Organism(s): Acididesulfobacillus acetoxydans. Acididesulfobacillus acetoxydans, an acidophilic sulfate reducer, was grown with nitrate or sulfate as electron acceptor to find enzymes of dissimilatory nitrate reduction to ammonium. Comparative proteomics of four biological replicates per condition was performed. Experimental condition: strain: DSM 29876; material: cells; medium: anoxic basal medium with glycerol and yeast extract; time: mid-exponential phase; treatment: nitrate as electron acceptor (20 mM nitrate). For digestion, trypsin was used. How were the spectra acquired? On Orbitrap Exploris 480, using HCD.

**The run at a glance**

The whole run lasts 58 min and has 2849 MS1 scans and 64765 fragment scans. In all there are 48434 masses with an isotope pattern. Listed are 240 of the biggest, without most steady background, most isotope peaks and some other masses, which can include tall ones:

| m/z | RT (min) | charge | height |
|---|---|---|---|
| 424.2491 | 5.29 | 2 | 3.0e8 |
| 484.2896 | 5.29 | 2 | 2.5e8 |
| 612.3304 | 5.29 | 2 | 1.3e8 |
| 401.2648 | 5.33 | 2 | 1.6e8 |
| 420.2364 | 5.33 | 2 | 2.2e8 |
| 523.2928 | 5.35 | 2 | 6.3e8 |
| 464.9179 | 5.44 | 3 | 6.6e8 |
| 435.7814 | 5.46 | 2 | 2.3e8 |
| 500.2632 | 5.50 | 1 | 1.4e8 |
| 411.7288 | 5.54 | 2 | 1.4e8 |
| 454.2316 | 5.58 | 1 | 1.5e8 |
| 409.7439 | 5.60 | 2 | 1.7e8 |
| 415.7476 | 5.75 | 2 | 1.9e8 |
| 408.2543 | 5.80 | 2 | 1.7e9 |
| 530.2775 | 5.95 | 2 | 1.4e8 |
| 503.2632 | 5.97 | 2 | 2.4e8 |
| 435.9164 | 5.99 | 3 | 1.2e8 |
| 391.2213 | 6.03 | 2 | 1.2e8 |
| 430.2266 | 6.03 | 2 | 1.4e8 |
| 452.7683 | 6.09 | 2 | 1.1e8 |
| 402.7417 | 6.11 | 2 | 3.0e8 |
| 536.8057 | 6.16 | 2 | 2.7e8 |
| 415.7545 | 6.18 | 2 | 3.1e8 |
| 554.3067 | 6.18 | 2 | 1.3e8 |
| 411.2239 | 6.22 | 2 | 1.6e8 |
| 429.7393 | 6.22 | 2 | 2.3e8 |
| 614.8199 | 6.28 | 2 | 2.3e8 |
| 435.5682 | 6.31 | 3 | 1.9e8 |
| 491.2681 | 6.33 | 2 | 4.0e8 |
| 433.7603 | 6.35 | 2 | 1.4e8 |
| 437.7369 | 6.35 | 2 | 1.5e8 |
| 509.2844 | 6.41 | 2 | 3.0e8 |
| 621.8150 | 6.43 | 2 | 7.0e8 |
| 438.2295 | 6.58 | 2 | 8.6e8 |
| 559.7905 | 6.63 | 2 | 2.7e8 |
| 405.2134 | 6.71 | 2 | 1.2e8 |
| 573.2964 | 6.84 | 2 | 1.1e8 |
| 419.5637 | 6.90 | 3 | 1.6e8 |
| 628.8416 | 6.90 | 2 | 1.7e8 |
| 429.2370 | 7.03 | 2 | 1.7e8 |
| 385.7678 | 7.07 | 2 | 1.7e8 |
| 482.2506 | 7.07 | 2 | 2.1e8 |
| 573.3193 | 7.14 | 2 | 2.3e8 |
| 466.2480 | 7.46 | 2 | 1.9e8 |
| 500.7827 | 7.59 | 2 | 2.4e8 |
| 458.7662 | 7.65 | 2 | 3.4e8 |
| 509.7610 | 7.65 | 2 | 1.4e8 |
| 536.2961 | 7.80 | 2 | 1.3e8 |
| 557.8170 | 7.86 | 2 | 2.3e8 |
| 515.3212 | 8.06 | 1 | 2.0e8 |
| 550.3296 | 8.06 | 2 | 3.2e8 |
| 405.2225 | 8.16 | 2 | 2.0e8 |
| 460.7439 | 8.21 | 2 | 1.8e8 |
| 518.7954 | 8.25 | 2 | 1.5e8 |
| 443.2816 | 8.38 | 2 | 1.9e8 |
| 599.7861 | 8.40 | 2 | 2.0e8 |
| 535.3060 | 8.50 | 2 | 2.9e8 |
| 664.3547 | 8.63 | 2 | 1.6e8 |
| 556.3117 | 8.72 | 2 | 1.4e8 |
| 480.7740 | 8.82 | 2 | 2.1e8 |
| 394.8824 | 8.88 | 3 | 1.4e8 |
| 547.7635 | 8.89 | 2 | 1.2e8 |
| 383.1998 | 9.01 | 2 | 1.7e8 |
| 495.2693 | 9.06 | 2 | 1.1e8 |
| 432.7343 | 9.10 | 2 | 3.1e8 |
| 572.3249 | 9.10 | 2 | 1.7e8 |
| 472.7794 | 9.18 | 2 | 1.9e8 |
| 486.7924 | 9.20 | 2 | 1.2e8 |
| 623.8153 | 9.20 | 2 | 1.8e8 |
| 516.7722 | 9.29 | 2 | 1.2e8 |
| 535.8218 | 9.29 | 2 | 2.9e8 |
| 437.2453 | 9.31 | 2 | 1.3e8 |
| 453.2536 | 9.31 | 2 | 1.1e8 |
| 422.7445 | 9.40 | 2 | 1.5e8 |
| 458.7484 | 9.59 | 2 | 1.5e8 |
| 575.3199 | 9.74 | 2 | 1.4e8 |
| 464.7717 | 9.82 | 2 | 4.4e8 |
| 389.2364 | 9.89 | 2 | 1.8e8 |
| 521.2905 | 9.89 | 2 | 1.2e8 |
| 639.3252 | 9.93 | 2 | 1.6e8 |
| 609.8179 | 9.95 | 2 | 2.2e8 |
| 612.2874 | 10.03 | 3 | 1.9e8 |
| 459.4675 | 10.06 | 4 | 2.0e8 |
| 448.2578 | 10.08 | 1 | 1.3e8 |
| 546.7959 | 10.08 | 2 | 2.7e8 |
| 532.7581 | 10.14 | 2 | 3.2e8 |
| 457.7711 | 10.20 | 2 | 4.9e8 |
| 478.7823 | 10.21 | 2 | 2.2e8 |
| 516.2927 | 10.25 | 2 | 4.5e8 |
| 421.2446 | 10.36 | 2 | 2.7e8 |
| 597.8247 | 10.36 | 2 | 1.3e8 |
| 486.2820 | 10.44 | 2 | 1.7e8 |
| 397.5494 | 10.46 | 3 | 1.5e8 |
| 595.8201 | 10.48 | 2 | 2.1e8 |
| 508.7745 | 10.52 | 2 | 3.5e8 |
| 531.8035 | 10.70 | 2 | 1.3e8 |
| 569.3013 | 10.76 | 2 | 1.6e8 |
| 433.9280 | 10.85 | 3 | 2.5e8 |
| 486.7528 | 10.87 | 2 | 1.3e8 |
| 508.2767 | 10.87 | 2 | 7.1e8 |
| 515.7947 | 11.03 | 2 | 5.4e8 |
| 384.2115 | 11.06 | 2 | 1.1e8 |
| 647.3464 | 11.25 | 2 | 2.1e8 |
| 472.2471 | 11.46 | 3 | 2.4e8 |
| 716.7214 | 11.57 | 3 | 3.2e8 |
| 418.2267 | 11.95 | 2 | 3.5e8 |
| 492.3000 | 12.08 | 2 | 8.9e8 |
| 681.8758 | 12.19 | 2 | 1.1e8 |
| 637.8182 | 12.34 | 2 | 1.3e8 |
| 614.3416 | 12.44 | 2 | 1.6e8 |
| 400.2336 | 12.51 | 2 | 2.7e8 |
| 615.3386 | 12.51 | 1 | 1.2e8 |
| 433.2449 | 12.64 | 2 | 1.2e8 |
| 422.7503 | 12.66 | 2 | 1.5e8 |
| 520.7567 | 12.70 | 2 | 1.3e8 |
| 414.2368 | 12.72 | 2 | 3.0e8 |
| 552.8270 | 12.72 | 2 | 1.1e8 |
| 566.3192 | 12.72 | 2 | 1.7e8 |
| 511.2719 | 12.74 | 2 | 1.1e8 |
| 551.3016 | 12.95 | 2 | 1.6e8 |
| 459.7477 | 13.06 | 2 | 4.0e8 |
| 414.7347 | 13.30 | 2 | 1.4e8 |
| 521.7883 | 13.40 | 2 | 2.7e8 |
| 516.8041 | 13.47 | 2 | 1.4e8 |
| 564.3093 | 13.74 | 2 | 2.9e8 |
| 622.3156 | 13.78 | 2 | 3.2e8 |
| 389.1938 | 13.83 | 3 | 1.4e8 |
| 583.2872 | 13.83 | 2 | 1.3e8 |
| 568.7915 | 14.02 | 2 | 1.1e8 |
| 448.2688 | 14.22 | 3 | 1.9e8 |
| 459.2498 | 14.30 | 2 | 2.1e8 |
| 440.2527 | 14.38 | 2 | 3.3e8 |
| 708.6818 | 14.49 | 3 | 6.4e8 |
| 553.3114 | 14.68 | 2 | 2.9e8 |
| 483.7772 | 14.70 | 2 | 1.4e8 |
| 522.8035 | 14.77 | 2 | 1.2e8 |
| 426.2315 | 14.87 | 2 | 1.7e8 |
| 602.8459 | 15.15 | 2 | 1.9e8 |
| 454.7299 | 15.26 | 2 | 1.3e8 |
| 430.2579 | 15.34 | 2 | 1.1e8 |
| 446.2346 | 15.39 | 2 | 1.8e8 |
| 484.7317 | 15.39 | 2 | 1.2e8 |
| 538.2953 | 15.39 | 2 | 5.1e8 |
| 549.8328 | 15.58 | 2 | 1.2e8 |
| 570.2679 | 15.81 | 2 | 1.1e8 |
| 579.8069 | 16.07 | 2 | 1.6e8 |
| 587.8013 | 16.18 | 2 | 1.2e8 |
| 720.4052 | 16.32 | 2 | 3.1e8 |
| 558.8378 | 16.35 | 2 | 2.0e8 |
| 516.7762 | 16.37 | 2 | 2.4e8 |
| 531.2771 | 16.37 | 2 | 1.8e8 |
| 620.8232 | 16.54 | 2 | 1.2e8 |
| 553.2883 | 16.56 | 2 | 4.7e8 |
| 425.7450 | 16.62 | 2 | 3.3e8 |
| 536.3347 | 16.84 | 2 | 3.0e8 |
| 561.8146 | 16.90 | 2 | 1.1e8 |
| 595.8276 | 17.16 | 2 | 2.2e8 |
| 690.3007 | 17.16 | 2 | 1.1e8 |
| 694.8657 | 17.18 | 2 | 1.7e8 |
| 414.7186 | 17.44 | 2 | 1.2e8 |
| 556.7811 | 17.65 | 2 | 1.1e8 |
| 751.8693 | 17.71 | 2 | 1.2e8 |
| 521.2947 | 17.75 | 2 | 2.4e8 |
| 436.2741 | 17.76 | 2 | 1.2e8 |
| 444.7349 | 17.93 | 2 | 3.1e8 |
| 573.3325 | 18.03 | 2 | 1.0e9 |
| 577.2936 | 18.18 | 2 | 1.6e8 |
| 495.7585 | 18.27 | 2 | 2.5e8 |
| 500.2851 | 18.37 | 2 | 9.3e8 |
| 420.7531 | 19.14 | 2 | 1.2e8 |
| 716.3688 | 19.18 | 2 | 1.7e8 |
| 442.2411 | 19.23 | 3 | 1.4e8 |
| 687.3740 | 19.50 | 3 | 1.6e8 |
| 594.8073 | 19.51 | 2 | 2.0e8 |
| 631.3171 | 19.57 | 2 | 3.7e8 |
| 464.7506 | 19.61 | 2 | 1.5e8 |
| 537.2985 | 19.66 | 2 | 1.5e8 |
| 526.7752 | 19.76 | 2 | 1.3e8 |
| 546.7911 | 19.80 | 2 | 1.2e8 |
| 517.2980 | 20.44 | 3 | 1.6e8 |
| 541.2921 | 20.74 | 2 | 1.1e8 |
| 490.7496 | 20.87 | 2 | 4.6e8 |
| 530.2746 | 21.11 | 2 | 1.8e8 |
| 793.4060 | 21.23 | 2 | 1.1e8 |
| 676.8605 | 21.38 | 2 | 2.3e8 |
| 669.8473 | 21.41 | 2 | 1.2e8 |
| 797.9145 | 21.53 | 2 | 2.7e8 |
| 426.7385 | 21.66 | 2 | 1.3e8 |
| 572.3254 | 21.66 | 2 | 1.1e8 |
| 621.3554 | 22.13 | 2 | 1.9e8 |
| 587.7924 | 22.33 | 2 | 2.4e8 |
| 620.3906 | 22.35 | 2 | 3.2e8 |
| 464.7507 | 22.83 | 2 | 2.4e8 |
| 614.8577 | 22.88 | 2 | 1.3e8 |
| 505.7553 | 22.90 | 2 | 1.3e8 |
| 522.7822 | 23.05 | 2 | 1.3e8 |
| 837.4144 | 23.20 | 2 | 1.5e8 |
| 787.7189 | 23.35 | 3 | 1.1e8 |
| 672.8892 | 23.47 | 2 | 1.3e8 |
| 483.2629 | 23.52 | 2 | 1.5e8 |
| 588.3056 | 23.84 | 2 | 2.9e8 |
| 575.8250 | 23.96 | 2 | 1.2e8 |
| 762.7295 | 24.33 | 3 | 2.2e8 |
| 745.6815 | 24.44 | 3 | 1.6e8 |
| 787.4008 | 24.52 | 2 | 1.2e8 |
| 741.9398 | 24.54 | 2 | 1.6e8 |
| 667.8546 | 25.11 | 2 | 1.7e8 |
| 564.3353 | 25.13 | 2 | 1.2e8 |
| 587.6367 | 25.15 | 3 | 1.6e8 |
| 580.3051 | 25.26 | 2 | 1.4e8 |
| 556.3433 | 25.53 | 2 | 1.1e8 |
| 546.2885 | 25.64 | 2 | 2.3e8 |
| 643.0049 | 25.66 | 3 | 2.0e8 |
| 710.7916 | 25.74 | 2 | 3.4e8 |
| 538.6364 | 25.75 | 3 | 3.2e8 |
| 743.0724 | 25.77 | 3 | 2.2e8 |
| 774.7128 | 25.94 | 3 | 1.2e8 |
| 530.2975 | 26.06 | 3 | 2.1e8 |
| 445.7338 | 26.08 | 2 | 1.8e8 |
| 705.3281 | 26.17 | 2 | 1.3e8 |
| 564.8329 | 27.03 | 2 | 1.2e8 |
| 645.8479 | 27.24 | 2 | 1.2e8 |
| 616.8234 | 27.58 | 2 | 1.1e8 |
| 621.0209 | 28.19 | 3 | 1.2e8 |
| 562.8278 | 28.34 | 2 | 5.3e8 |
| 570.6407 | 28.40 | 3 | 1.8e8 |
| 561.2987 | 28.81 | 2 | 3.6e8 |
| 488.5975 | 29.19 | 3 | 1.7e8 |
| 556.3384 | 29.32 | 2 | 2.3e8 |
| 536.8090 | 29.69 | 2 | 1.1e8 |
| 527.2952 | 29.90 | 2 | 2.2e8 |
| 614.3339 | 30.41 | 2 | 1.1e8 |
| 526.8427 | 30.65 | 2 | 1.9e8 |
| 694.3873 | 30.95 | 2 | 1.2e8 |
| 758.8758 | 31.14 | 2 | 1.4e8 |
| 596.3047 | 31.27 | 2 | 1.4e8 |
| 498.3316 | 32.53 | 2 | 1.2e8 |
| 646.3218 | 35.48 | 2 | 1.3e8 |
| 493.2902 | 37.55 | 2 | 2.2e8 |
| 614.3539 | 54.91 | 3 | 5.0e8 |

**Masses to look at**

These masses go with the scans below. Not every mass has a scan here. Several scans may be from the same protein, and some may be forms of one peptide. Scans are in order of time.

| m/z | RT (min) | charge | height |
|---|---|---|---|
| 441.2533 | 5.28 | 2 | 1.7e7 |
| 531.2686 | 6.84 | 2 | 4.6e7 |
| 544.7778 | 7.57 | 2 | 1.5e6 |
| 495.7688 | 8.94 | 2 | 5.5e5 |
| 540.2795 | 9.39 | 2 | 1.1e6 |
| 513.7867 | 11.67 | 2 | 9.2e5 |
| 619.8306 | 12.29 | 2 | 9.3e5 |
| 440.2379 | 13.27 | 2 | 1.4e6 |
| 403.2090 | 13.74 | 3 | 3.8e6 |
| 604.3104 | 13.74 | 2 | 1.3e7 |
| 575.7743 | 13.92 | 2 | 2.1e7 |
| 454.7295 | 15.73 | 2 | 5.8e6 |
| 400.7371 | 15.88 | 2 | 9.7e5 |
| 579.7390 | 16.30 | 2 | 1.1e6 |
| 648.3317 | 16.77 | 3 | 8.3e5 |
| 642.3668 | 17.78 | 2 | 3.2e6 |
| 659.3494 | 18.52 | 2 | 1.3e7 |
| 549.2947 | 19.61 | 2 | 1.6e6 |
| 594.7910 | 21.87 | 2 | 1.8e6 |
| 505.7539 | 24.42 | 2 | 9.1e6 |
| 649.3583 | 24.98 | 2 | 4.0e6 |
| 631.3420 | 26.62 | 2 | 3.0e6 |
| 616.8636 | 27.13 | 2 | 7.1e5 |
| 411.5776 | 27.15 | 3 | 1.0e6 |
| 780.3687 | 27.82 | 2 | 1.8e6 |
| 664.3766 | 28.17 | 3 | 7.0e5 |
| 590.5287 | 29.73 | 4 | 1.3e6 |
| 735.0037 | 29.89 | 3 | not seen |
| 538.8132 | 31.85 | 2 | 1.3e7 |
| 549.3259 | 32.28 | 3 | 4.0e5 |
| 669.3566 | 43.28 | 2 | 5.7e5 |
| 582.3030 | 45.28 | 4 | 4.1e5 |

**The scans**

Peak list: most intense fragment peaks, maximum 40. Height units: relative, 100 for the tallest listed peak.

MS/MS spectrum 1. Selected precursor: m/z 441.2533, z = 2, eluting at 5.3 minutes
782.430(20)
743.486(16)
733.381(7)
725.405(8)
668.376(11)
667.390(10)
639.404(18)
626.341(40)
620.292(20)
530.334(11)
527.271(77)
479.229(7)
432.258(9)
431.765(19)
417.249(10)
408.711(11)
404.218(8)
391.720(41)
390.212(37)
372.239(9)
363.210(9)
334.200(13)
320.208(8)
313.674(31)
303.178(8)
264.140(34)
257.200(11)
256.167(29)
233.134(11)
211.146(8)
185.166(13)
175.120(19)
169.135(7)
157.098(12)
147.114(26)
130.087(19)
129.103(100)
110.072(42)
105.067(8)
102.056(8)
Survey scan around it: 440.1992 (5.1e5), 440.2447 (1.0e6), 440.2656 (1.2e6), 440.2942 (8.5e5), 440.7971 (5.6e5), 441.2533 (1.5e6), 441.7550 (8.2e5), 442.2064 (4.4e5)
Peptide call: VGVVHSGAR
Estimated confidence: 99%
Source protein: Methyl-accepting chemotaxis protein (MCP) signalling domain (DEACI_0168, A0A8S0Y064)
Ion assignments:
imm H	110.072
a2	129.103
b2	157.098
y1	175.120
b3	256.167
y5^2	264.140
y3	303.178
y6^2	313.674
y7^2	363.210
y4	390.212
y8^2	391.720
y5	527.271
y6	626.341
y7	725.405
y8	782.430

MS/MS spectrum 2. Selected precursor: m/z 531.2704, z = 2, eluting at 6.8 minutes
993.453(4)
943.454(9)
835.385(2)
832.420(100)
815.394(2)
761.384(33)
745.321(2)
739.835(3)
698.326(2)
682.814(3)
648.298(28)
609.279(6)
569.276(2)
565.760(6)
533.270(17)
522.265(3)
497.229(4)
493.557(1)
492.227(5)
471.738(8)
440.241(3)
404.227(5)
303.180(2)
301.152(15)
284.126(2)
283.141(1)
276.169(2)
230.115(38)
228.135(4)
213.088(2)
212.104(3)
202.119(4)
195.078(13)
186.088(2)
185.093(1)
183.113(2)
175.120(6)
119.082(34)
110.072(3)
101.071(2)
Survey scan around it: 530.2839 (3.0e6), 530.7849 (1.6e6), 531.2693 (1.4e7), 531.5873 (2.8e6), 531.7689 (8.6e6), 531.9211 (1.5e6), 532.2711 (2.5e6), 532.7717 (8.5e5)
Peptide call: TQALDEQTR
Estimated confidence: 99%
Source protein: Protein-export membrane protein SecF (secF, A0A8S0WG93)
Ion assignments:
imm Q	101.071
y1	175.120
a2	202.119
b2-H2O	212.104
b2-NH3	213.088
b2	230.115
y2	276.169
b3-H2O	283.141
b3-NH3	284.126
b3	301.152
y3	404.227
y8-H2O^2	471.738
p-H2O^2	522.265
y4	533.270
y5	648.298
y6	761.384
y7-NH3	815.394
y7	832.420
y8-NH3	943.454
Another precursor seems to contribute: LNFSHGTHEEHGAR, 3+, precursor 531.25. Ions: b2 228.135, y3 303.180, y4 440.241, y6 698.326, y7 835.385, y9 993.453

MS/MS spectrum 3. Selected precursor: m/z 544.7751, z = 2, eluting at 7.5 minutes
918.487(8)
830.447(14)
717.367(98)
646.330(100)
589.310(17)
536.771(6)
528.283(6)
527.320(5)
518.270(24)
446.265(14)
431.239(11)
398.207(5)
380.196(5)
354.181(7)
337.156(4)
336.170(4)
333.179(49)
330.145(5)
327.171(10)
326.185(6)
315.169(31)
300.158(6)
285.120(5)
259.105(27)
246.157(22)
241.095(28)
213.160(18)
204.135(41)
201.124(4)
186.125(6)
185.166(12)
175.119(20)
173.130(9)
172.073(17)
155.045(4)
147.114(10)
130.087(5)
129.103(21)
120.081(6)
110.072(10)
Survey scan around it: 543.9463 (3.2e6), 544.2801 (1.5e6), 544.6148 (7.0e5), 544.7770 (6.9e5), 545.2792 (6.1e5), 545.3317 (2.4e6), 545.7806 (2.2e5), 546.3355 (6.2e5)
Peptide call: GNSLAGASGAAGR
Estimated confidence: 90%
Source protein: Glutamate N-acetyltransferase (DEACI_0352, A0A8S0XZF8)
Ion assignments:
b2-NH3	155.045
b2	172.073
int(SL-CO)	173.130
y1	175.119
int(SL)	201.124
b3-H2O	241.095
b3	259.105
int(NSL)	315.169
b4-H2O	354.181
y5	431.239
y6	518.270
y7	589.310
y8	646.330
y9	717.367
y10	830.447

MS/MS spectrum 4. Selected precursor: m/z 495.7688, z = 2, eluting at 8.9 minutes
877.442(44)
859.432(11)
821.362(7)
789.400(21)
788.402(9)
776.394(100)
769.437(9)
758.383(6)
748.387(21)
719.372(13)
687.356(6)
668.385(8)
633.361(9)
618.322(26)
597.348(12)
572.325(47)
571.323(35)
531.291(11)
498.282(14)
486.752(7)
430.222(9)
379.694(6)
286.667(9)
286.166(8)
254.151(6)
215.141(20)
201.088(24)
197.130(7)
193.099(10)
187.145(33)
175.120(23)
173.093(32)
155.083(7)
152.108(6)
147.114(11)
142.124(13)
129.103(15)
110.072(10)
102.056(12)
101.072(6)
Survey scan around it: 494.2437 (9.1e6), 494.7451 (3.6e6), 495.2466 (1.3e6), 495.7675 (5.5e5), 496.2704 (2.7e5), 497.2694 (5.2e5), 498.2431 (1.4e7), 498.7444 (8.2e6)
Peptide call: LTGTSLRDQ
Estimated confidence: 99%
Source protein: ABC transporter (DEACI_0905, A0A8S0XCN9)
Ion assignments:
imm Q	101.072
a2	187.145
b2-H2O	197.130
b2	215.141
b3-H2O	254.151
y7-H2O^2	379.694
y8-H2O^2	430.222
y4	531.291
y5	618.322
y6	719.372
y7-H2O	758.383
y7	776.394
y8-H2O	859.432
y8	877.442

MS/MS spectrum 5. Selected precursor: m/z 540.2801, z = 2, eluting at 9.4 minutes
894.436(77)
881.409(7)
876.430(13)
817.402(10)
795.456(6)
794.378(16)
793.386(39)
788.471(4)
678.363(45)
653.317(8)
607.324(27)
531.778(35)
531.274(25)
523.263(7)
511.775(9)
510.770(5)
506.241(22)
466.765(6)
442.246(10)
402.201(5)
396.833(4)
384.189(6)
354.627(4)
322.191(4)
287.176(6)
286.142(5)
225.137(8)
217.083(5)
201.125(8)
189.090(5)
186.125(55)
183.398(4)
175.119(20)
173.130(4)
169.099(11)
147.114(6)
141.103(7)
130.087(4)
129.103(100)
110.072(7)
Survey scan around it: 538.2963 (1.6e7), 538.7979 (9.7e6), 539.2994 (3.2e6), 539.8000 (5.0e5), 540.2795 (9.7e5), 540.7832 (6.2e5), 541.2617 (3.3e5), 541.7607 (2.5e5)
Peptide call: GKTDAGEVFR
Estimated confidence: 99%
Source protein: TIGR02677 family protein (DEACI_0469, A0A8S0W367)
Ion assignments:
b2-NH3	169.099
y1	175.119
b2	186.125
int(TD-CO)	189.090
int(TD)	217.083
int(GEV)	286.142
b3	287.176
y2	322.191
b4-H2O	384.189
b4	402.201
y9^2	511.775
p-H2O^2	531.274
p-NH3^2	531.778
y5	607.324
y6	678.363
y7	793.386
y8-H2O	876.430
y8	894.436

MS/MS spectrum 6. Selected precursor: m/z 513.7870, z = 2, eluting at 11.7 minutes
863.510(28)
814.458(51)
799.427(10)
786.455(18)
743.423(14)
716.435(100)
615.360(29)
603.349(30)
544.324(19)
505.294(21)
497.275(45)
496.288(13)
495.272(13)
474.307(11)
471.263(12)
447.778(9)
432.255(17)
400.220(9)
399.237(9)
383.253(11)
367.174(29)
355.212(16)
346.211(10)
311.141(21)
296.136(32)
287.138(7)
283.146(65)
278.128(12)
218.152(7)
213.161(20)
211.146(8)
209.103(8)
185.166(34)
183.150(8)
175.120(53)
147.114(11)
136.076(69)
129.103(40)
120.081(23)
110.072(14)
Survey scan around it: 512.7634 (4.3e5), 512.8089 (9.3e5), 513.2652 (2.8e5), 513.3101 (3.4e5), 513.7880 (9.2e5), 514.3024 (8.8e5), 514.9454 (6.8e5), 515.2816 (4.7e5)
Peptide call: YFLEKAGAK
Estimated confidence: 99%
Source protein: Cell shape-determining protein MreB (mreB, A0A8S0W6C3)
Ion assignments:
imm F	120.081
y1-H2O	129.103
imm Y	136.076
y1	147.114
y2	218.152
a2	283.146
b2	311.141
y4	346.211
y8^2	432.255
y5	474.307
y6	603.349
y7	716.435
y8	863.510
Another precursor seems to contribute: LVAQAGQLAR, 2+, precursor 513.81. Ions: y1 175.120, b2 213.161, y5 544.324, y6 615.360, y7 743.423, y8 814.458

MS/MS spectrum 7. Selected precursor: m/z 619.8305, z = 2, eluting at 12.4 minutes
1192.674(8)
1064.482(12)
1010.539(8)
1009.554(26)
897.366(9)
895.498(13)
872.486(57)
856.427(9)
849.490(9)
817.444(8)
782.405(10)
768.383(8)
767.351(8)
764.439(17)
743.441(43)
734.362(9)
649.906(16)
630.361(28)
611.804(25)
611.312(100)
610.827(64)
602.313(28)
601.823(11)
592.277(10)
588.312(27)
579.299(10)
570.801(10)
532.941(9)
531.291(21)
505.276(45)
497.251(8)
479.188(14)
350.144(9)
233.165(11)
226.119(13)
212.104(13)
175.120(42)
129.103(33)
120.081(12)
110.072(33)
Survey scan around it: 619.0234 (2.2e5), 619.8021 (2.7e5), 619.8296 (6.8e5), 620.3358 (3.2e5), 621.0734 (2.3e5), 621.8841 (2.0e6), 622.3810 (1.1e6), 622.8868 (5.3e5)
Peptide call: QTHELVENLR
Estimated confidence: 99%
Source protein: CorA-like Mg2+ transporter protein (DEACI_2564, A0A8S0W3W7)
Ion assignments:
imm H	110.072
y1	175.120
b2-H2O	212.104
b3-NH3	350.144
b4-NH3	479.188
y8^2	505.276
y4	531.291
b5-NH3	592.277
p-H2O^2	610.827
p-NH3^2	611.312
y5	630.361
y6	743.441
y7	872.486
y8	1009.554

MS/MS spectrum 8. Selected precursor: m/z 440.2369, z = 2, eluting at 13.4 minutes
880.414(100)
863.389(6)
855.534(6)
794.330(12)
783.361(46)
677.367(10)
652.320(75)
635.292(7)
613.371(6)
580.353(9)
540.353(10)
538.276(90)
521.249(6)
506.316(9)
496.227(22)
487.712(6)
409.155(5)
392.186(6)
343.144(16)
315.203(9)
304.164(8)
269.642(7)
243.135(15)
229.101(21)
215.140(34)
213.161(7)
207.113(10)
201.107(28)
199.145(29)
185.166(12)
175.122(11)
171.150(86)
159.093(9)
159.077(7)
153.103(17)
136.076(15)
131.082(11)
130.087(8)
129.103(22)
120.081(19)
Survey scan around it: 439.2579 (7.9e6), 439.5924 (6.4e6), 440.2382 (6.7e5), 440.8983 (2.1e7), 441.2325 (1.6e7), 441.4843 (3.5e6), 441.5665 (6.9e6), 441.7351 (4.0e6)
Peptide call: TTELM(ox)LR
Estimated confidence: 90%
Source protein: Cell shape-determining protein MreB (mreB, A0A8S0W6C3)
Ion assignments:
y1	175.122
y5-CH4SO	613.371
y5	677.367
Another precursor seems to contribute: VVLEPMNPHER, 3+, precursor 440.90. Ions: b2 199.145, y2 304.164, y4 538.276, y5 652.320, y6 783.361, y7 880.414

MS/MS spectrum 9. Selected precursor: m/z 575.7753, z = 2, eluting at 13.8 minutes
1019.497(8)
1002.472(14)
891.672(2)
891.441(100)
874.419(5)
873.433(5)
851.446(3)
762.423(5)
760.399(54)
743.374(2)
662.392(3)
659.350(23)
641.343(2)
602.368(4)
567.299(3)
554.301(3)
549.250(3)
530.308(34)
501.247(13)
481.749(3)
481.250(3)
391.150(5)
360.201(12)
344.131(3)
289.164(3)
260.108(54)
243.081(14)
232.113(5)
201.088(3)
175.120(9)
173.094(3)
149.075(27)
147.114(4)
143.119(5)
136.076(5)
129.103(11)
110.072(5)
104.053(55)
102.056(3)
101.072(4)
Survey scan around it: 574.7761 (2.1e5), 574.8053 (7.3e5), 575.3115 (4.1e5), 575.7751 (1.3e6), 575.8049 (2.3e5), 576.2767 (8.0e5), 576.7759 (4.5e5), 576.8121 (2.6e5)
Peptide call: MQMTEGIANR
Estimated confidence: 99%
Source protein: Methyl-accepting chemotaxis protein (MCP) signalling domain (DEACI_0168, A0A8S0Y064)
Ion assignments:
imm Q	101.072
imm E	102.056
imm M	104.053
y1	175.120
a2	232.113
b2-NH3	243.081
b2	260.108
y2	289.164
y3	360.201
b3	391.150
y9-H2O^2	501.247
y5	530.308
y6-H2O	641.343
y6	659.350
y7-NH3	743.374
y7	760.399
y8-H2O	873.433
y8-NH3	874.419
y8	891.441
y9-NH3	1002.472
y9	1019.497

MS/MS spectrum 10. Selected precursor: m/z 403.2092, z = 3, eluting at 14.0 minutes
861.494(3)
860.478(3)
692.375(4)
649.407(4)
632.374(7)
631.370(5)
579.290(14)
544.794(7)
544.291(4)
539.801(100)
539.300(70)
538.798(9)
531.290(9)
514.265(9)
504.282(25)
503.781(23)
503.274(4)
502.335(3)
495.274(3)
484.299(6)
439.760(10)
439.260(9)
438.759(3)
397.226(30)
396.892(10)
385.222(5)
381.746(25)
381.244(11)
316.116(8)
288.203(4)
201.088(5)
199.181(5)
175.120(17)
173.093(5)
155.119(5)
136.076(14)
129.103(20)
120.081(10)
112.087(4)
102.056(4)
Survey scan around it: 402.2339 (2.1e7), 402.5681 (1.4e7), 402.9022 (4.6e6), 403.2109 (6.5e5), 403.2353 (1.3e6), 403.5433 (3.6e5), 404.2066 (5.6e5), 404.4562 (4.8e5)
Peptide call: RLDEYGGELR
Estimated confidence: 90%
Source protein: NADH oxidase (DEACI_1308, A0A8S0W3M4)
Ion assignments:
imm E	102.056
imm R-NH3	112.087
imm Y	136.076
y1	175.120
y2	288.203
b3	385.222
b4	514.265
y5	531.290

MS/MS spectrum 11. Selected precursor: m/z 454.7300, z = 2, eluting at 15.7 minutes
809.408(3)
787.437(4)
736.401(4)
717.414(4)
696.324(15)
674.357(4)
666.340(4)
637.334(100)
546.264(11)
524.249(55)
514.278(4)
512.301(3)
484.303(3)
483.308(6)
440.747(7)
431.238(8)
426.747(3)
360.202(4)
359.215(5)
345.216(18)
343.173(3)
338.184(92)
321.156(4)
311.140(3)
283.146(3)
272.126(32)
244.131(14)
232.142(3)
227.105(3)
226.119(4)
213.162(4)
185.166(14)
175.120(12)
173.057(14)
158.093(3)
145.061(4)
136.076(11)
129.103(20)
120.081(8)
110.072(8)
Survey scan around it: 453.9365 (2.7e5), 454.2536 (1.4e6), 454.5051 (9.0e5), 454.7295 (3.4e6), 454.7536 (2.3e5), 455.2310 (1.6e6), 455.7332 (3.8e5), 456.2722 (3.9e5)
Peptide call: DGVIADYR
Estimated confidence: 99%
Source protein: Cell shape-determining protein MreB (mreB, A0A8S0W6C3)
Ion assignments:
imm Y	136.076
a2	145.061
y1-NH3	158.093
b2	173.057
y1	175.120
a3	244.131
b3	272.126
y2-NH3	321.156
y2	338.184
y4	524.249
y5	637.334
y6	736.401
Another precursor seems to contribute: LVRNPHYFLKDAQGR, 4+, precursor 454.25. Ions: b2 213.162, y2 232.142, y3 360.202, y4 431.238, b4 483.308, y5 546.264

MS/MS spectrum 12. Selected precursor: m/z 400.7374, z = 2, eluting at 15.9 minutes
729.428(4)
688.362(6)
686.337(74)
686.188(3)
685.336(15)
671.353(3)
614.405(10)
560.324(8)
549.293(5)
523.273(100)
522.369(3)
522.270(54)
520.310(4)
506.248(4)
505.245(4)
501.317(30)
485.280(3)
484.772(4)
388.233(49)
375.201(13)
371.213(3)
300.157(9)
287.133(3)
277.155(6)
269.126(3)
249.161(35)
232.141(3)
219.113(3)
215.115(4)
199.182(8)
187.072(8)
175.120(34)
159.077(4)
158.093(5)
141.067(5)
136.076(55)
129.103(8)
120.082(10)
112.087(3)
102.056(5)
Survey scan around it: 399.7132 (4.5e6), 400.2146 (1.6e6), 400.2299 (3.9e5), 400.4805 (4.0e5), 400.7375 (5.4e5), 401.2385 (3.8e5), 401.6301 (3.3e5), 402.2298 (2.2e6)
Peptide call: ADLIGVGR
Estimated confidence: 99%
Source protein: NADH oxidase (DEACI_1308, A0A8S0W3M4)
Ion assignments:
imm R-NH3	112.087
y1-NH3	158.093
a2	159.077
y1	175.120
b2	187.072
y2-NH3	215.115
y2	232.141
b3	300.157
y4	388.233
y5	501.317
y6	614.405
y7	729.428

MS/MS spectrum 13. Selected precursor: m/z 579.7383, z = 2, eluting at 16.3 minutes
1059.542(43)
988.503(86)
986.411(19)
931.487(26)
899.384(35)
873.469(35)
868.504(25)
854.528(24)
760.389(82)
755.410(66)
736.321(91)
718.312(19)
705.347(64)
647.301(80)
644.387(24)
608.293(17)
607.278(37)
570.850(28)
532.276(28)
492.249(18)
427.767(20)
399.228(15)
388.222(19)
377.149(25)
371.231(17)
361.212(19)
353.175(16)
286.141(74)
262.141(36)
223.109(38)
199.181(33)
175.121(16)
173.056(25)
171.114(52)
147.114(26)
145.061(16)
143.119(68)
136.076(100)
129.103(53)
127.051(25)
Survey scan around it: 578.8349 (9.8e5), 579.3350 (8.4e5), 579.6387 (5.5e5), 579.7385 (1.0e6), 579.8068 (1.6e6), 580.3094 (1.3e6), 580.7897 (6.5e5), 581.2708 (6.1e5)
Peptide call: GDSYEDMVDK
Estimated confidence: 99%
Source protein: Protein-export membrane protein SecF (secF, A0A8S0WG93)
Ion assignments:
y1-H2O	129.103
imm Y	136.076
a2	145.061
y1	147.114
b2	173.056
y2	262.141
y3	361.212
y4	492.249
y5	607.278
y6-H2O	718.312
y6	736.321
y7	899.384
y8	986.411
Another precursor seems to contribute: VADLIDANAEK, 2+, precursor 579.81. Ions: b2 171.114, b3 286.141, b4 399.228, y5 532.276, y6 647.301, y7 760.389, y8 873.469, y9 988.503, y10 1059.542

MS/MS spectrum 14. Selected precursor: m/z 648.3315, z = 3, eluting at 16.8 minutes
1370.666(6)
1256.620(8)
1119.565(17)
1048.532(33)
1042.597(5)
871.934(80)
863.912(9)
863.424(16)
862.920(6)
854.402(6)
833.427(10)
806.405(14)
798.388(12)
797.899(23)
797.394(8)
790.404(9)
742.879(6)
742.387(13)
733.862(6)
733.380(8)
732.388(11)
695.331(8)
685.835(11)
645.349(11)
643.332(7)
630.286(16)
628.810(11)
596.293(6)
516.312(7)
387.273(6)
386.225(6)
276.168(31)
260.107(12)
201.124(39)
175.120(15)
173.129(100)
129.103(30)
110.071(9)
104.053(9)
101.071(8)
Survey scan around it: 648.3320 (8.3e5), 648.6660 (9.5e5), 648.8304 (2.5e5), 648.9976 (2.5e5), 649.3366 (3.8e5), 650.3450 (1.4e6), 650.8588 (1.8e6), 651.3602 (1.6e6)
Peptide call: TVMQINHAGSATSEEVIR
Estimated confidence: 99%
Source protein: NADH oxidase (DEACI_1308, A0A8S0W3M4)
Ion assignments:
imm Q	101.071
imm M	104.053
imm H	110.071
a2	173.129
y1	175.120
b2	201.124
int(MQ)	260.107
y3	387.273
y4	516.312
y12^2	628.810
y5	645.349
y13^2	685.835
y6	732.388
y14-H2O^2	733.380
y14-NH3^2	733.862
y14^2	742.387
y15-H2O^2	797.394
y15-NH3^2	797.899
y15^2	806.405
y7	833.427
y16-H2O^2	862.920
y16-NH3^2	863.424
y16^2	871.934
y10	1048.532
y11	1119.565
y12	1256.620
y13	1370.666

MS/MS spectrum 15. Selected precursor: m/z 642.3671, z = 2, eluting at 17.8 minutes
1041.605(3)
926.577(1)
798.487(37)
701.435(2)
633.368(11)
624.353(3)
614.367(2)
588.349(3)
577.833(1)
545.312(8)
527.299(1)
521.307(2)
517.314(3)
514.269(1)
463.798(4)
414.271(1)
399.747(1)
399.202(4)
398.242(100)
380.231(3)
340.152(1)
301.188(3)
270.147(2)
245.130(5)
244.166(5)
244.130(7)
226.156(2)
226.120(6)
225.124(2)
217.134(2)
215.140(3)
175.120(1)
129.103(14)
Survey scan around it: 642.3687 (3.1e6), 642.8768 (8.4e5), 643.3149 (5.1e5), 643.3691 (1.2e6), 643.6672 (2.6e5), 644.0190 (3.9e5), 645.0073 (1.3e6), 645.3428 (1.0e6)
Peptide call: ELDKPLAGALTR
Estimated confidence: 90%
Source protein: CorA-like Mg2+ transporter protein (DEACI_2564, A0A8S0W3W7)
Ion assignments:
y1	175.120
a2	215.140
b2-H2O	225.124
b3-H2O	340.152
y8^2	399.747
y9^2	463.798
y5	517.314
y10^2	521.307
y6	588.349
p-H2O^2	633.368
y7	701.435
y8	798.487
y9	926.577
y10	1041.605

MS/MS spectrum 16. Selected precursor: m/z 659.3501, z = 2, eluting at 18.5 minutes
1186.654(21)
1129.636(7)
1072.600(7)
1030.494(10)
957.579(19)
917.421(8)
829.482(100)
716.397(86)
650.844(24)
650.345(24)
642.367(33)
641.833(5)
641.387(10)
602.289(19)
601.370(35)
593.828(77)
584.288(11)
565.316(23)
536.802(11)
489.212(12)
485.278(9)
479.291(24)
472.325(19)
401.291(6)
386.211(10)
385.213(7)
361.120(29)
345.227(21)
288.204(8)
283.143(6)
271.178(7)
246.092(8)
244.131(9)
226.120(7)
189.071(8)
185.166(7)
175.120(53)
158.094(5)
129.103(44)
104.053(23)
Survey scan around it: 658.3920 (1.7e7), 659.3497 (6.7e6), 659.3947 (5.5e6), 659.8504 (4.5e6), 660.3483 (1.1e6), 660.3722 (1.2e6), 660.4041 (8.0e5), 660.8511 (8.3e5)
Peptide call: MGGDKLDEAIIR
Estimated confidence: 99%
Source protein: Cell shape-determining protein MreB (mreB, A0A8S0W6C3)
Ion assignments:
imm M	104.053
y1-NH3	158.094
y1	175.120
b2	189.071
int(DK)	244.131
b3	246.092
y2-NH3	271.178
y2	288.204
b4	361.120
y3	401.291
y4	472.325
y8^2	479.291
b5	489.212
y9^2	536.802
y10^2	565.316
b6-H2O	584.288
y11^2	593.828
y5	601.370
p-H2O^2	650.345
p-H2O^2 13C	650.844
y6	716.397
y7	829.482
y8	957.579
b10	1030.494
y9	1072.600
y10	1129.636
y11	1186.654

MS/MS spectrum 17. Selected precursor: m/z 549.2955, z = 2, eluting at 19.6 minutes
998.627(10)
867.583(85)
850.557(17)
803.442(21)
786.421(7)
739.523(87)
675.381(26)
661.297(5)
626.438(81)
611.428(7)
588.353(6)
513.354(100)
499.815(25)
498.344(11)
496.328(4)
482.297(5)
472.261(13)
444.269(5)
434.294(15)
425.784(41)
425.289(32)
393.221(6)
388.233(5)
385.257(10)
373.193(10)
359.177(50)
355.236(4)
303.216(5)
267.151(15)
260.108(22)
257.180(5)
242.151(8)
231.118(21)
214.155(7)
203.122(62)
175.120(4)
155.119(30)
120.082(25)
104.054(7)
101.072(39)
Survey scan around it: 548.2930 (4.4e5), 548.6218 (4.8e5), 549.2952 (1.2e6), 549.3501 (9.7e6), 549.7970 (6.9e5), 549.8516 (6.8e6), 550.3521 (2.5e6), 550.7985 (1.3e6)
Peptide call: FFQSSLAAAR
Estimated confidence: 90%
Source protein: Transcriptional regulator PadR-like family (DEACI_0283, A0A8S0XUR5)
Ion assignments:
imm Q	101.072
imm F	120.082
y1	175.120
a2	267.151
y4	388.233
y8-H2O^2	393.221
y6	588.353
y7	675.381
y8-NH3	786.421
y8	803.442
Another precursor seems to contribute: VMQILPIRK, 2+, precursor 549.35. Ions: b2 231.118, y2 303.216, b3 359.177, b4 472.261, y4 513.354, y5 626.438, y6 739.523, y7 867.583, y8 998.627

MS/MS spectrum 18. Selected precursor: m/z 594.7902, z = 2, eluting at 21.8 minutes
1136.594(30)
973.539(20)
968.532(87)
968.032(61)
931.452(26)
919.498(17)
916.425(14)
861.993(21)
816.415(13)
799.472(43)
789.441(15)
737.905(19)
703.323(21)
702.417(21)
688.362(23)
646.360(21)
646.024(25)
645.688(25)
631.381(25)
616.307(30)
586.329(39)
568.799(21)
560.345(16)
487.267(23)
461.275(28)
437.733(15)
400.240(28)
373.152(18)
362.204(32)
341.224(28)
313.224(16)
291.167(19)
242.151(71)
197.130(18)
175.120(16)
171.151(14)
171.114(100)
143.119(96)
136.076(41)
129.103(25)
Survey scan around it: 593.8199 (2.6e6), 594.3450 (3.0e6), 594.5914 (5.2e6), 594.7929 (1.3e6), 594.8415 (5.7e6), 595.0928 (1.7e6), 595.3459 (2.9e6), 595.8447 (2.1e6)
Peptide call: AWDLSPTGEGR
Estimated confidence: 90%
Source protein: CorA-like Mg2+ transporter protein (DEACI_2564, A0A8S0W3W7)
Ion assignments:
y1	175.120
b3	373.152
y6	616.307
y8	816.415
y9	931.452
Another precursor seems to contribute: VAAVVPDSAHRPIVYPAAVVAGSK, 4+, precursor 594.34. Ions: b2 171.114, b3 242.151, y3 291.167, y4 362.204, y5 461.275, y6 560.345, y7 631.381, y8 702.417, y9 799.472

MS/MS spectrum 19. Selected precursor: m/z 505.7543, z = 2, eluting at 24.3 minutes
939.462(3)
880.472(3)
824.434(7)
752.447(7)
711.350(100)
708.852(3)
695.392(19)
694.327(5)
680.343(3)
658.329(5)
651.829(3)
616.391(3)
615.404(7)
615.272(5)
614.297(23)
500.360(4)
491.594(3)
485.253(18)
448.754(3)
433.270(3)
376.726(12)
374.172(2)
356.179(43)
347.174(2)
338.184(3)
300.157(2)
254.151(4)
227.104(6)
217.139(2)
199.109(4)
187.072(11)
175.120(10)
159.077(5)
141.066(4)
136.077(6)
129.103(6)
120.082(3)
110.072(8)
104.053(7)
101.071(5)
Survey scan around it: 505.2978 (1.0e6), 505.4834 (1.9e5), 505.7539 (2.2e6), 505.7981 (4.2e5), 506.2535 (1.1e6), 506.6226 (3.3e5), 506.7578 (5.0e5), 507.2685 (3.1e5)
Peptide call: ADLPEFYR
Estimated confidence: 99%
Source protein: FemABX peptidyl transferase family profile (DEACI_0382, A0A8S0Y1P3)
Ion assignments:
imm F	120.082
imm Y	136.077
a2	159.077
y1	175.120
b2	187.072
int(PE-CO)	199.109
int(PE)	227.104
b3	300.157
y2	338.184
y5-H2O^2	347.174
y5^2	356.179
int(PEF)	374.172
y3	485.253
y4	614.297
y5-NH3	694.327
y5	711.350
y6	824.434
y7	939.462

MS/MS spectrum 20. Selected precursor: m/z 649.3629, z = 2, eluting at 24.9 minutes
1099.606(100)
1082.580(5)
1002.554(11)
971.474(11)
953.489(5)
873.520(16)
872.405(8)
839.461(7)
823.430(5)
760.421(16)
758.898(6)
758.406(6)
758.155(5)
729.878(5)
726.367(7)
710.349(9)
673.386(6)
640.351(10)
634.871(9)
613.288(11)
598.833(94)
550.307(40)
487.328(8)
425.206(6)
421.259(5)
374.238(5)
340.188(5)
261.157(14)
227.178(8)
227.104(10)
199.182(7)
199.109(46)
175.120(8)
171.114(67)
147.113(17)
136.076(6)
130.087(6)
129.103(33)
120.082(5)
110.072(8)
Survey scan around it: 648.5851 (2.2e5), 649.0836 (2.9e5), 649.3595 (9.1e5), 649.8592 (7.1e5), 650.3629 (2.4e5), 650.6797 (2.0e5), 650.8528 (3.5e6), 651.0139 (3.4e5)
Peptide call: TPPELSADILNK
Estimated confidence: 90%
Source protein: Cell shape-determining protein MreB (mreB, A0A8S0W6C3)
Ion assignments:
y1-H2O	129.103
y1-NH3	130.087
y1	147.113
a2	171.114
b2	199.109
int(IL-CO)	199.182
int(PE)	227.104
int(IL)	227.178
y2	261.157
int(PEL)	340.188
y3	374.238
b4	425.206
y4	487.328
y10^2	550.307
y11^2	598.833
int(PELSAD)	613.288
p-H2O^2	640.351
y6	673.386
y7	760.421
y9	1002.554
y10-NH3	1082.580
y10	1099.606

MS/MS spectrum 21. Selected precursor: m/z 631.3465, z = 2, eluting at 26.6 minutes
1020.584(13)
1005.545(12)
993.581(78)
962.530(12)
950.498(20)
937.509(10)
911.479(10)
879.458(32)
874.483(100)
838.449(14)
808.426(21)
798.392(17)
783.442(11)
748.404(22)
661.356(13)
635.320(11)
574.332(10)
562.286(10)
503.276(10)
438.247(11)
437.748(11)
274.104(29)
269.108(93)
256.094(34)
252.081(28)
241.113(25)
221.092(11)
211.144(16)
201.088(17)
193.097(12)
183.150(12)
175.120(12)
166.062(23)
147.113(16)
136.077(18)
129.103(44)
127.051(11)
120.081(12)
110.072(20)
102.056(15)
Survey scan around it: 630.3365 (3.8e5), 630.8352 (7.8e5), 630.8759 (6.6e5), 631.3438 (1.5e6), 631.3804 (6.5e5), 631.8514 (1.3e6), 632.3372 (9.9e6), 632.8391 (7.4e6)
Peptide call: MHPLYFNIVK
Estimated confidence: 90%
Source protein: Protein-export membrane protein SecF (secF, A0A8S0WG93)
Ion assignments:
imm H	110.072
imm F	120.081
y1-H2O	129.103
imm Y	136.077
y1	147.113
a2	241.113
b2	269.108
int(PLYFN)	635.320
int(PLYFNI)	748.404
y6	783.442
y8	993.581
Another precursor seems to contribute: EALAAFVDATQK, 2+, precursor 632.34. Ions: b2 201.088, y5 562.286, y6 661.356, y8 879.458, y9 950.498

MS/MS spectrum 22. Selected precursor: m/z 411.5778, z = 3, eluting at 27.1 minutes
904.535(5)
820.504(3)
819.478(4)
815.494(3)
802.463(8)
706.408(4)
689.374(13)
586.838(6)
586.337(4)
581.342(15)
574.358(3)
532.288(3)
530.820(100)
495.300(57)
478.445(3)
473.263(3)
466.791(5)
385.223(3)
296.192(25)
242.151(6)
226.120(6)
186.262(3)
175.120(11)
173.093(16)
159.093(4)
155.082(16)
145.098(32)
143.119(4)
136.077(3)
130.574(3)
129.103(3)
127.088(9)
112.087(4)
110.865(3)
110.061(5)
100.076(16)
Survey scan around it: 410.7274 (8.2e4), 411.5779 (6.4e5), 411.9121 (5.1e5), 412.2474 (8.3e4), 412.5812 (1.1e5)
Peptide call: ATAGIIDFIRR
Estimated confidence: 99%
Source protein: Methyl-accepting chemotaxis protein (MCP) signalling domain (DEACI_0168, A0A8S0Y064)
Ion assignments:
imm R-NH3	112.087
a2	145.098
b2-H2O	155.082
b2	173.093
y1	175.120
b3-H2O	226.120
int(AGI)	242.151
y4^2	296.192
y7^2	466.791
y8^2	495.300
y9^2	530.820
int(DFIR)	532.288
y10^2	581.342
y5-NH3	689.374
y5	706.408
y6-NH3	802.463

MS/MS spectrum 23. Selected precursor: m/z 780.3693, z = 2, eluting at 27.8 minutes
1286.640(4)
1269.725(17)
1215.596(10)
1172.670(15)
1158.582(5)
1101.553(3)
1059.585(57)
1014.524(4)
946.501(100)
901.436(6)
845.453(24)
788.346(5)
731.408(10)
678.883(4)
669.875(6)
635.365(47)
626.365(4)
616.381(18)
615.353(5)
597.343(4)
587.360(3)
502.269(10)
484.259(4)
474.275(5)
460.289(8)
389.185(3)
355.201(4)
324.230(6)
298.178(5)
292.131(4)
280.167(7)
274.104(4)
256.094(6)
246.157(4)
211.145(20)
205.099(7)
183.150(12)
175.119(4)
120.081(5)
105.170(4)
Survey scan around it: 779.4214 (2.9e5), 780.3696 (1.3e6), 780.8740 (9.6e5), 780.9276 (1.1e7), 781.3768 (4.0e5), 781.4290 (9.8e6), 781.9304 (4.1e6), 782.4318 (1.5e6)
Peptide call: DGTAGGSLIDYYAEK
Estimated confidence: 90%
Source protein: NADH oxidase (DEACI_1308, A0A8S0W3M4)
Ion assignments:
b3-H2O	256.094
b3	274.104
y6	788.346
y7	901.436
y8	1014.524
y9	1101.553
y10	1158.582
y11	1215.596
y12	1286.640
Another precursor seems to contribute: FGSPLITNDGVTIAR, 2+, precursor 780.93. Ions: y1 175.119, b2 205.099, y2 246.157, b3 292.131, b4 389.185, y4 460.289, b5 502.269, b6 615.353, y6 616.381, y7 731.408, y8 845.453, y9 946.501, y10 1059.585, y11 1172.670, y12 1269.725

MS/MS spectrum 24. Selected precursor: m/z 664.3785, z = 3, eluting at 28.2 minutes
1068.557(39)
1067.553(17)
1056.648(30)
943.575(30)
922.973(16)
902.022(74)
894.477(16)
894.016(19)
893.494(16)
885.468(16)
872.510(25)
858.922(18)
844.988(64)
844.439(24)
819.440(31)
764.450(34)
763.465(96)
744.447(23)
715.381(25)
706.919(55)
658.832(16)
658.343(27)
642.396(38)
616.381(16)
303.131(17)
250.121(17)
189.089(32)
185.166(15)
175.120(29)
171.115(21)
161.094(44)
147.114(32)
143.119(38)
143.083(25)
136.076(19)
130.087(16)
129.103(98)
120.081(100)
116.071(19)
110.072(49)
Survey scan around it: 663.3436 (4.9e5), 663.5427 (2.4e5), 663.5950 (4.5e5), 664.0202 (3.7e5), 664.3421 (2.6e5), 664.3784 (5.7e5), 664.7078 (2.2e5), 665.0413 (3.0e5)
Peptide call: STNYLENLLAKQEAIKR
Estimated confidence: 90%
Source protein: Aminotransferase class IV (DEACI_1826, A0A8S0VWS3)
Ion assignments:
imm Y	136.076
a2	161.094
y1	175.120
b2	189.089
b3	303.131
y5	616.381
y11^2	642.396
y12^2	706.919
y6	744.447
y13^2	763.465
y14^2	844.988
y15-NH3^2	893.494
y15^2	902.022
y8	943.575
y9	1056.648

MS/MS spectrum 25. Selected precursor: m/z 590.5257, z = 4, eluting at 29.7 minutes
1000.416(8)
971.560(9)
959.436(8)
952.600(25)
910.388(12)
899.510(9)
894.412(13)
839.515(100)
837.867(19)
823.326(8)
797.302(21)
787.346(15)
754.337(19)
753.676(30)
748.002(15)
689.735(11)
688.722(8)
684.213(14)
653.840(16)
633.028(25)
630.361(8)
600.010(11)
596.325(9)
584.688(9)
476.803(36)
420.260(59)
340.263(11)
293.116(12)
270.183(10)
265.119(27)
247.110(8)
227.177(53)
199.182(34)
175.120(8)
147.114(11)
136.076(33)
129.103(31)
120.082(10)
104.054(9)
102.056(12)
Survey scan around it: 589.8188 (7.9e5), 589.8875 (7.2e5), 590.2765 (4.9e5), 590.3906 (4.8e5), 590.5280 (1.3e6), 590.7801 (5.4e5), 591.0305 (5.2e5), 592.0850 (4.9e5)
Peptide call: RGDSYEDMVDKSVWQTMRR
Estimated confidence: 60%
Next best: other (prob. 40%)
Source protein: Protein-export membrane protein SecF (secF, A0A8S0WG93), if the peptide is right
Ion assignments:
imm E	102.056
imm M	104.054
imm Y	136.076
y1	175.120
y9^2	596.325
y10^2	653.840
b7	823.326

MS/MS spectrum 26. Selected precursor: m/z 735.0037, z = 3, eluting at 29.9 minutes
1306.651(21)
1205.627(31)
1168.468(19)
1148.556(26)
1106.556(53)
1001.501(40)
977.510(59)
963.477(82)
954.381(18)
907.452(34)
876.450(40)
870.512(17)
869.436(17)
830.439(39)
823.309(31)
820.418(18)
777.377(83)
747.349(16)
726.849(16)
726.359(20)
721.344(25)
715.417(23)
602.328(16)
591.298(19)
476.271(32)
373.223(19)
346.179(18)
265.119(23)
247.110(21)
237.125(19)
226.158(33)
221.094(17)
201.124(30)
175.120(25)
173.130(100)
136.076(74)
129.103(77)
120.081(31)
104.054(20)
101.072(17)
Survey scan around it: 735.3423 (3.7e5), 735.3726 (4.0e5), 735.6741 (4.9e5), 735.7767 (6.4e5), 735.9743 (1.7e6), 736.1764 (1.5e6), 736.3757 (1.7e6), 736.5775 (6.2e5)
Peptide call: RGDSYEDMVDKSVWQTMR
Estimated confidence: 90%
Source protein: Protein-export membrane protein SecF (secF, A0A8S0WG93)
Ion assignments:
imm Q	101.072
imm M	104.054
imm Y	136.076
y1	175.120
y5	721.344
y6	820.418
y7	907.452
b8	954.381
b10	1168.468
Another precursor seems to contribute: YTVEFDLTQPTR, 2+, precursor 735.37. Ions: b2 265.119, y3 373.223, y5 602.328, y6 715.417, y7 830.439, y8 977.510, y9 1106.556, y10 1205.627

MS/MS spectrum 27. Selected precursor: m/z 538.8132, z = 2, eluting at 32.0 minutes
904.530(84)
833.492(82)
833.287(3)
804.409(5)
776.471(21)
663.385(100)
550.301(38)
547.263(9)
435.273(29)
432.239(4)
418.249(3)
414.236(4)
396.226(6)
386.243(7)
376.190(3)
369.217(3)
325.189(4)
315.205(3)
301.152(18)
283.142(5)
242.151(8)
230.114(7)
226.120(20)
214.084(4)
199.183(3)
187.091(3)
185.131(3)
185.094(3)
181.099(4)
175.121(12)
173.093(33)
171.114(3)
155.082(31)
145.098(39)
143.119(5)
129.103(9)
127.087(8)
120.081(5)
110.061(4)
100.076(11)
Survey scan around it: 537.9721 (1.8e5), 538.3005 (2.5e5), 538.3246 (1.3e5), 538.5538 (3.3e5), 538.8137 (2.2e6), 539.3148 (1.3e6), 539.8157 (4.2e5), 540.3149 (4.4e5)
Compared with scan 22, the neutral mass is about 156.10 Da lighter. Shared peaks include that scan's b2 and y1. Moved by the same mass: that scan's y5 to 550.301 (y4 here).
Peptide call: ATAGIIDFIR
Estimated confidence: 99%
Source protein: Methyl-accepting chemotaxis protein (MCP) signalling domain (DEACI_0168, A0A8S0Y064)
Ion assignments:
imm F	120.081
int(GI-CO)	143.119
a2	145.098
b2-H2O	155.082
int(GI)	171.114
b2	173.093
y1	175.121
b3-H2O	226.120
int(TAG)	230.114
int(AGI)	242.151
b4-H2O	283.142
b4	301.152
int(IDF)	376.190
a5	386.243
b5-H2O	396.226
b5	414.236
y3-NH3	418.249
y3	435.273
y4	550.301
y5	663.385
y6	776.471
y7	833.492
y8	904.530

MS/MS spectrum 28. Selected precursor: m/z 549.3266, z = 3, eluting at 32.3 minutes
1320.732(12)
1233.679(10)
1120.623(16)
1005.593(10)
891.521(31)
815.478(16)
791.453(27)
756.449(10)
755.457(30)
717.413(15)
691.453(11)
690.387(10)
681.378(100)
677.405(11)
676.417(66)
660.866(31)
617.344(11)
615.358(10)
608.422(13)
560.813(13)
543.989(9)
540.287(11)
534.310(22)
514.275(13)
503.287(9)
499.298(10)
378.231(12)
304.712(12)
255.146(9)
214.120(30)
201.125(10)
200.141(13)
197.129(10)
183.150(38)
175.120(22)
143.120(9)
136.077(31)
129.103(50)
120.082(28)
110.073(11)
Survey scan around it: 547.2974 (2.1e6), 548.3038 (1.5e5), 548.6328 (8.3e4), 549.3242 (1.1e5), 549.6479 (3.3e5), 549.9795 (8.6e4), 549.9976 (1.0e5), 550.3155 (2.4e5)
Peptide call: KLPVLGM(ox)PIFYVPR
Estimated confidence: 90%
Source protein: FemABX peptidyl transferase family profile (DEACI_0382, A0A8S0Y1P3)
Ion assignments:
imm F	120.082
imm Y	136.077
y1	175.120
y2-NH3	255.146
b6^2	304.712
b7^2	378.231
int(PVLGM(ox))	514.275
y4	534.310
b6	608.422
y5	681.378
b7-CH4SO	691.453
b7	755.457
y7	891.521

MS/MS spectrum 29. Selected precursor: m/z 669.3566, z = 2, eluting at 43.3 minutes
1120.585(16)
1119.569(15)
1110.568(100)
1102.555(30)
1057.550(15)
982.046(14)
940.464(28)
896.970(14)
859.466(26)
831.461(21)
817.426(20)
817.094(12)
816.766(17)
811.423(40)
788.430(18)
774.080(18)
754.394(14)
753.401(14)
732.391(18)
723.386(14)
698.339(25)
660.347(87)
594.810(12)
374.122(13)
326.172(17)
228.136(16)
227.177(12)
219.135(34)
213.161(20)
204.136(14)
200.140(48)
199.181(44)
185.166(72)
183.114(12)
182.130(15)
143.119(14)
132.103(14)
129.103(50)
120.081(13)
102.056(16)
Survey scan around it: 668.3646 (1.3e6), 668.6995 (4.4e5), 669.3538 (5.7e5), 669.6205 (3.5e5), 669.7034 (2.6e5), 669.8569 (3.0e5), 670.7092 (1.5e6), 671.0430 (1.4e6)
Peptide call: QVGLELGSLAESL with a sodium ion in place of a proton (+21.982 Da); the site is not settled
Estimated confidence: 85%
Next best: other (prob. 15%)
Source protein: Methyl-accepting chemotaxis protein (MCP) signalling domain (DEACI_0168, A0A8S0Y064)
Ion assignments:
imm E	102.056
y1	132.103
a2	200.140
y2	219.135
b2	228.136
p-H2O^2	660.347
y7	698.339
y8	811.423
y9	940.464
b11-NH3	1102.555
y11	1110.568
b11	1119.569

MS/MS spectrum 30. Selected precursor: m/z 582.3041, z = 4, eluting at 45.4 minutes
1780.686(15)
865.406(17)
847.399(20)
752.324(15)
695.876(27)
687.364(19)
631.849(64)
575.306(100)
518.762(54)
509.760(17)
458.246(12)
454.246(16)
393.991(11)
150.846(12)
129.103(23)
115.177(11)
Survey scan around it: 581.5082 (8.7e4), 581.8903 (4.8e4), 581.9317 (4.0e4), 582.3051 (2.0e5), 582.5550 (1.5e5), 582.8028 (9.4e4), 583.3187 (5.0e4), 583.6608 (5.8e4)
Peptide call: ELNHEEIAQIIESFAEAARR
Estimated confidence: 90%
Source protein: NADH oxidase (DEACI_1308, A0A8S0W3M4)
Ion assignments:
y8^2	454.246
y9-H2O^2	509.760
y9^2	518.762
y10^2	575.306
y11^2	631.849
y12-NH3^2	687.364
y12^2	695.876
b6	752.324
b7-H2O	847.399
b7	865.406

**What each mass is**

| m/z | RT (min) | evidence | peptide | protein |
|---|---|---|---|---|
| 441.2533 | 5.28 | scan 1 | VGVVHSGAR | Methyl-accepting chemotaxis protein (MCP) signalling domain (A0A8S0Y064) |
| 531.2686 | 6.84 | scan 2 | TQALDEQTR | secF |
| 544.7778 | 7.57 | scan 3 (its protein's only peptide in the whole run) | GNSLAGASGAAGR | Glutamate N-acetyltransferase (A0A8S0XZF8) (rests on one peptide) |
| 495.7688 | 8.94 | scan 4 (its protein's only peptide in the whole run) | LTGTSLRDQ | ABC transporter (A0A8S0XCN9) (rests on one peptide) |
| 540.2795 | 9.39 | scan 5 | GKTDAGEVFR | TIGR02677 family protein (A0A8S0W367) |
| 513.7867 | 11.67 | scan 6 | YFLEKAGAK | mreB |
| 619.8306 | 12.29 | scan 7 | QTHELVENLR | CorA-like Mg2+ transporter protein (A0A8S0W3W7) |
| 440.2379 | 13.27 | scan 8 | TTELM(ox)LR | mreB |
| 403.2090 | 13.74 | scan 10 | RLDEYGGELR | NADH oxidase (A0A8S0W3M4) |
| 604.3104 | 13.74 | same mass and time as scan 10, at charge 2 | RLDEYGGELR | NADH oxidase (A0A8S0W3M4) |
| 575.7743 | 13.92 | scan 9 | MQMTEGIANR | Methyl-accepting chemotaxis protein (MCP) signalling domain (A0A8S0Y064) |
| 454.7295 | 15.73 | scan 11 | DGVIADYR | mreB |
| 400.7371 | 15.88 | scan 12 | ADLIGVGR | NADH oxidase (A0A8S0W3M4) |
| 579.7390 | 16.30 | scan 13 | GDSYEDMVDK | secF |
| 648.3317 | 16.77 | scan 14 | TVMQINHAGSATSEEVIR | NADH oxidase (A0A8S0W3M4) |
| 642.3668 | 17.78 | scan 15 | ELDKPLAGALTR | CorA-like Mg2+ transporter protein (A0A8S0W3W7) |
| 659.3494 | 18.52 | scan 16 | MGGDKLDEAIIR | mreB |
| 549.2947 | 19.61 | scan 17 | FFQSSLAAAR | Transcriptional regulator PadR-like family (A0A8S0XUR5) |
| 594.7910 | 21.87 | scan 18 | AWDLSPTGEGR | CorA-like Mg2+ transporter protein (A0A8S0W3W7) |
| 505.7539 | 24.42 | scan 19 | ADLPEFYR | FemABX peptidyl transferase family profile (A0A8S0Y1P3) |
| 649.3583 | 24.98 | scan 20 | TPPELSADILNK | mreB |
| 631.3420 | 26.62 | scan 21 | MHPLYFNIVK | secF |
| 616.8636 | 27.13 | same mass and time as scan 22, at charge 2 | ATAGIIDFIRR | Methyl-accepting chemotaxis protein (MCP) signalling domain (A0A8S0Y064) |
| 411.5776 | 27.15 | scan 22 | ATAGIIDFIRR | Methyl-accepting chemotaxis protein (MCP) signalling domain (A0A8S0Y064) |
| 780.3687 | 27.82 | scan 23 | DGTAGGSLIDYYAEK | NADH oxidase (A0A8S0W3M4) |
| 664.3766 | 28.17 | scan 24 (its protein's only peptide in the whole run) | STNYLENLLAKQEAIKR | Aminotransferase class IV (A0A8S0VWS3) (rests on one peptide) |
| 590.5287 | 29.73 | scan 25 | RGDSYEDMVDKSVWQTMRR (uncertain) | secF, if the peptide is right |
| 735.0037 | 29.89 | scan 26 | RGDSYEDMVDKSVWQTMR | secF |
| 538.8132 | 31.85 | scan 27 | ATAGIIDFIR | Methyl-accepting chemotaxis protein (MCP) signalling domain (A0A8S0Y064) |
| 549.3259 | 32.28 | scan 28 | KLPVLGM(ox)PIFYVPR | FemABX peptidyl transferase family profile (A0A8S0Y1P3) |
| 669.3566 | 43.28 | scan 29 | QVGLELGSLAESL, carrying a sodium ion in place of a proton (+21.982 Da) at an undetermined site | Methyl-accepting chemotaxis protein (MCP) signalling domain (A0A8S0Y064) |
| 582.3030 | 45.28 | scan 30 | ELNHEEIAQIIESFAEAARR | NADH oxidase (A0A8S0W3M4) |

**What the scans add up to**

- Scans 1, 9, 22, 27 and 29: 5 peptides of Methyl-accepting chemotaxis protein (MCP) signalling domain (DEACI_0168, A0A8S0Y064). These scans cover residues 1-10, 41-49, 172-182 and 273-285 of its 285 residues.
- Scans 2, 13, 21 and 26: 4 peptides of Protein-export membrane protein SecF (secF, A0A8S0WG93). These scans cover residues 87-96, 172-180 and 300-317 of its 387 residues. Scan 25 may belong here too.
- Scans 6, 8, 11, 16 and 20: 5 peptides of Cell shape-determining protein MreB (mreB, A0A8S0W6C3). These scans cover residues 88-111, 199-210 and 290-301 of its 350 residues.
- Scans 7, 15 and 18: 3 peptides of CorA-like Mg2+ transporter protein (DEACI_2564, A0A8S0W3W7). These scans cover residues 27-37, 61-72 and 251-260 of its 336 residues.
- Scans 10, 12, 14, 23 and 30: 5 peptides of NADH oxidase (DEACI_1308, A0A8S0W3M4). These scans cover residues 32-46, 98-115, 135-154, 184-193 and 306-313 of its 330 residues.
- Scans 19 and 28: 2 peptides of FemABX peptidyl transferase family profile (DEACI_0382, A0A8S0Y1P3). These scans cover residues 66-79 and 189-196 of its 382 residues.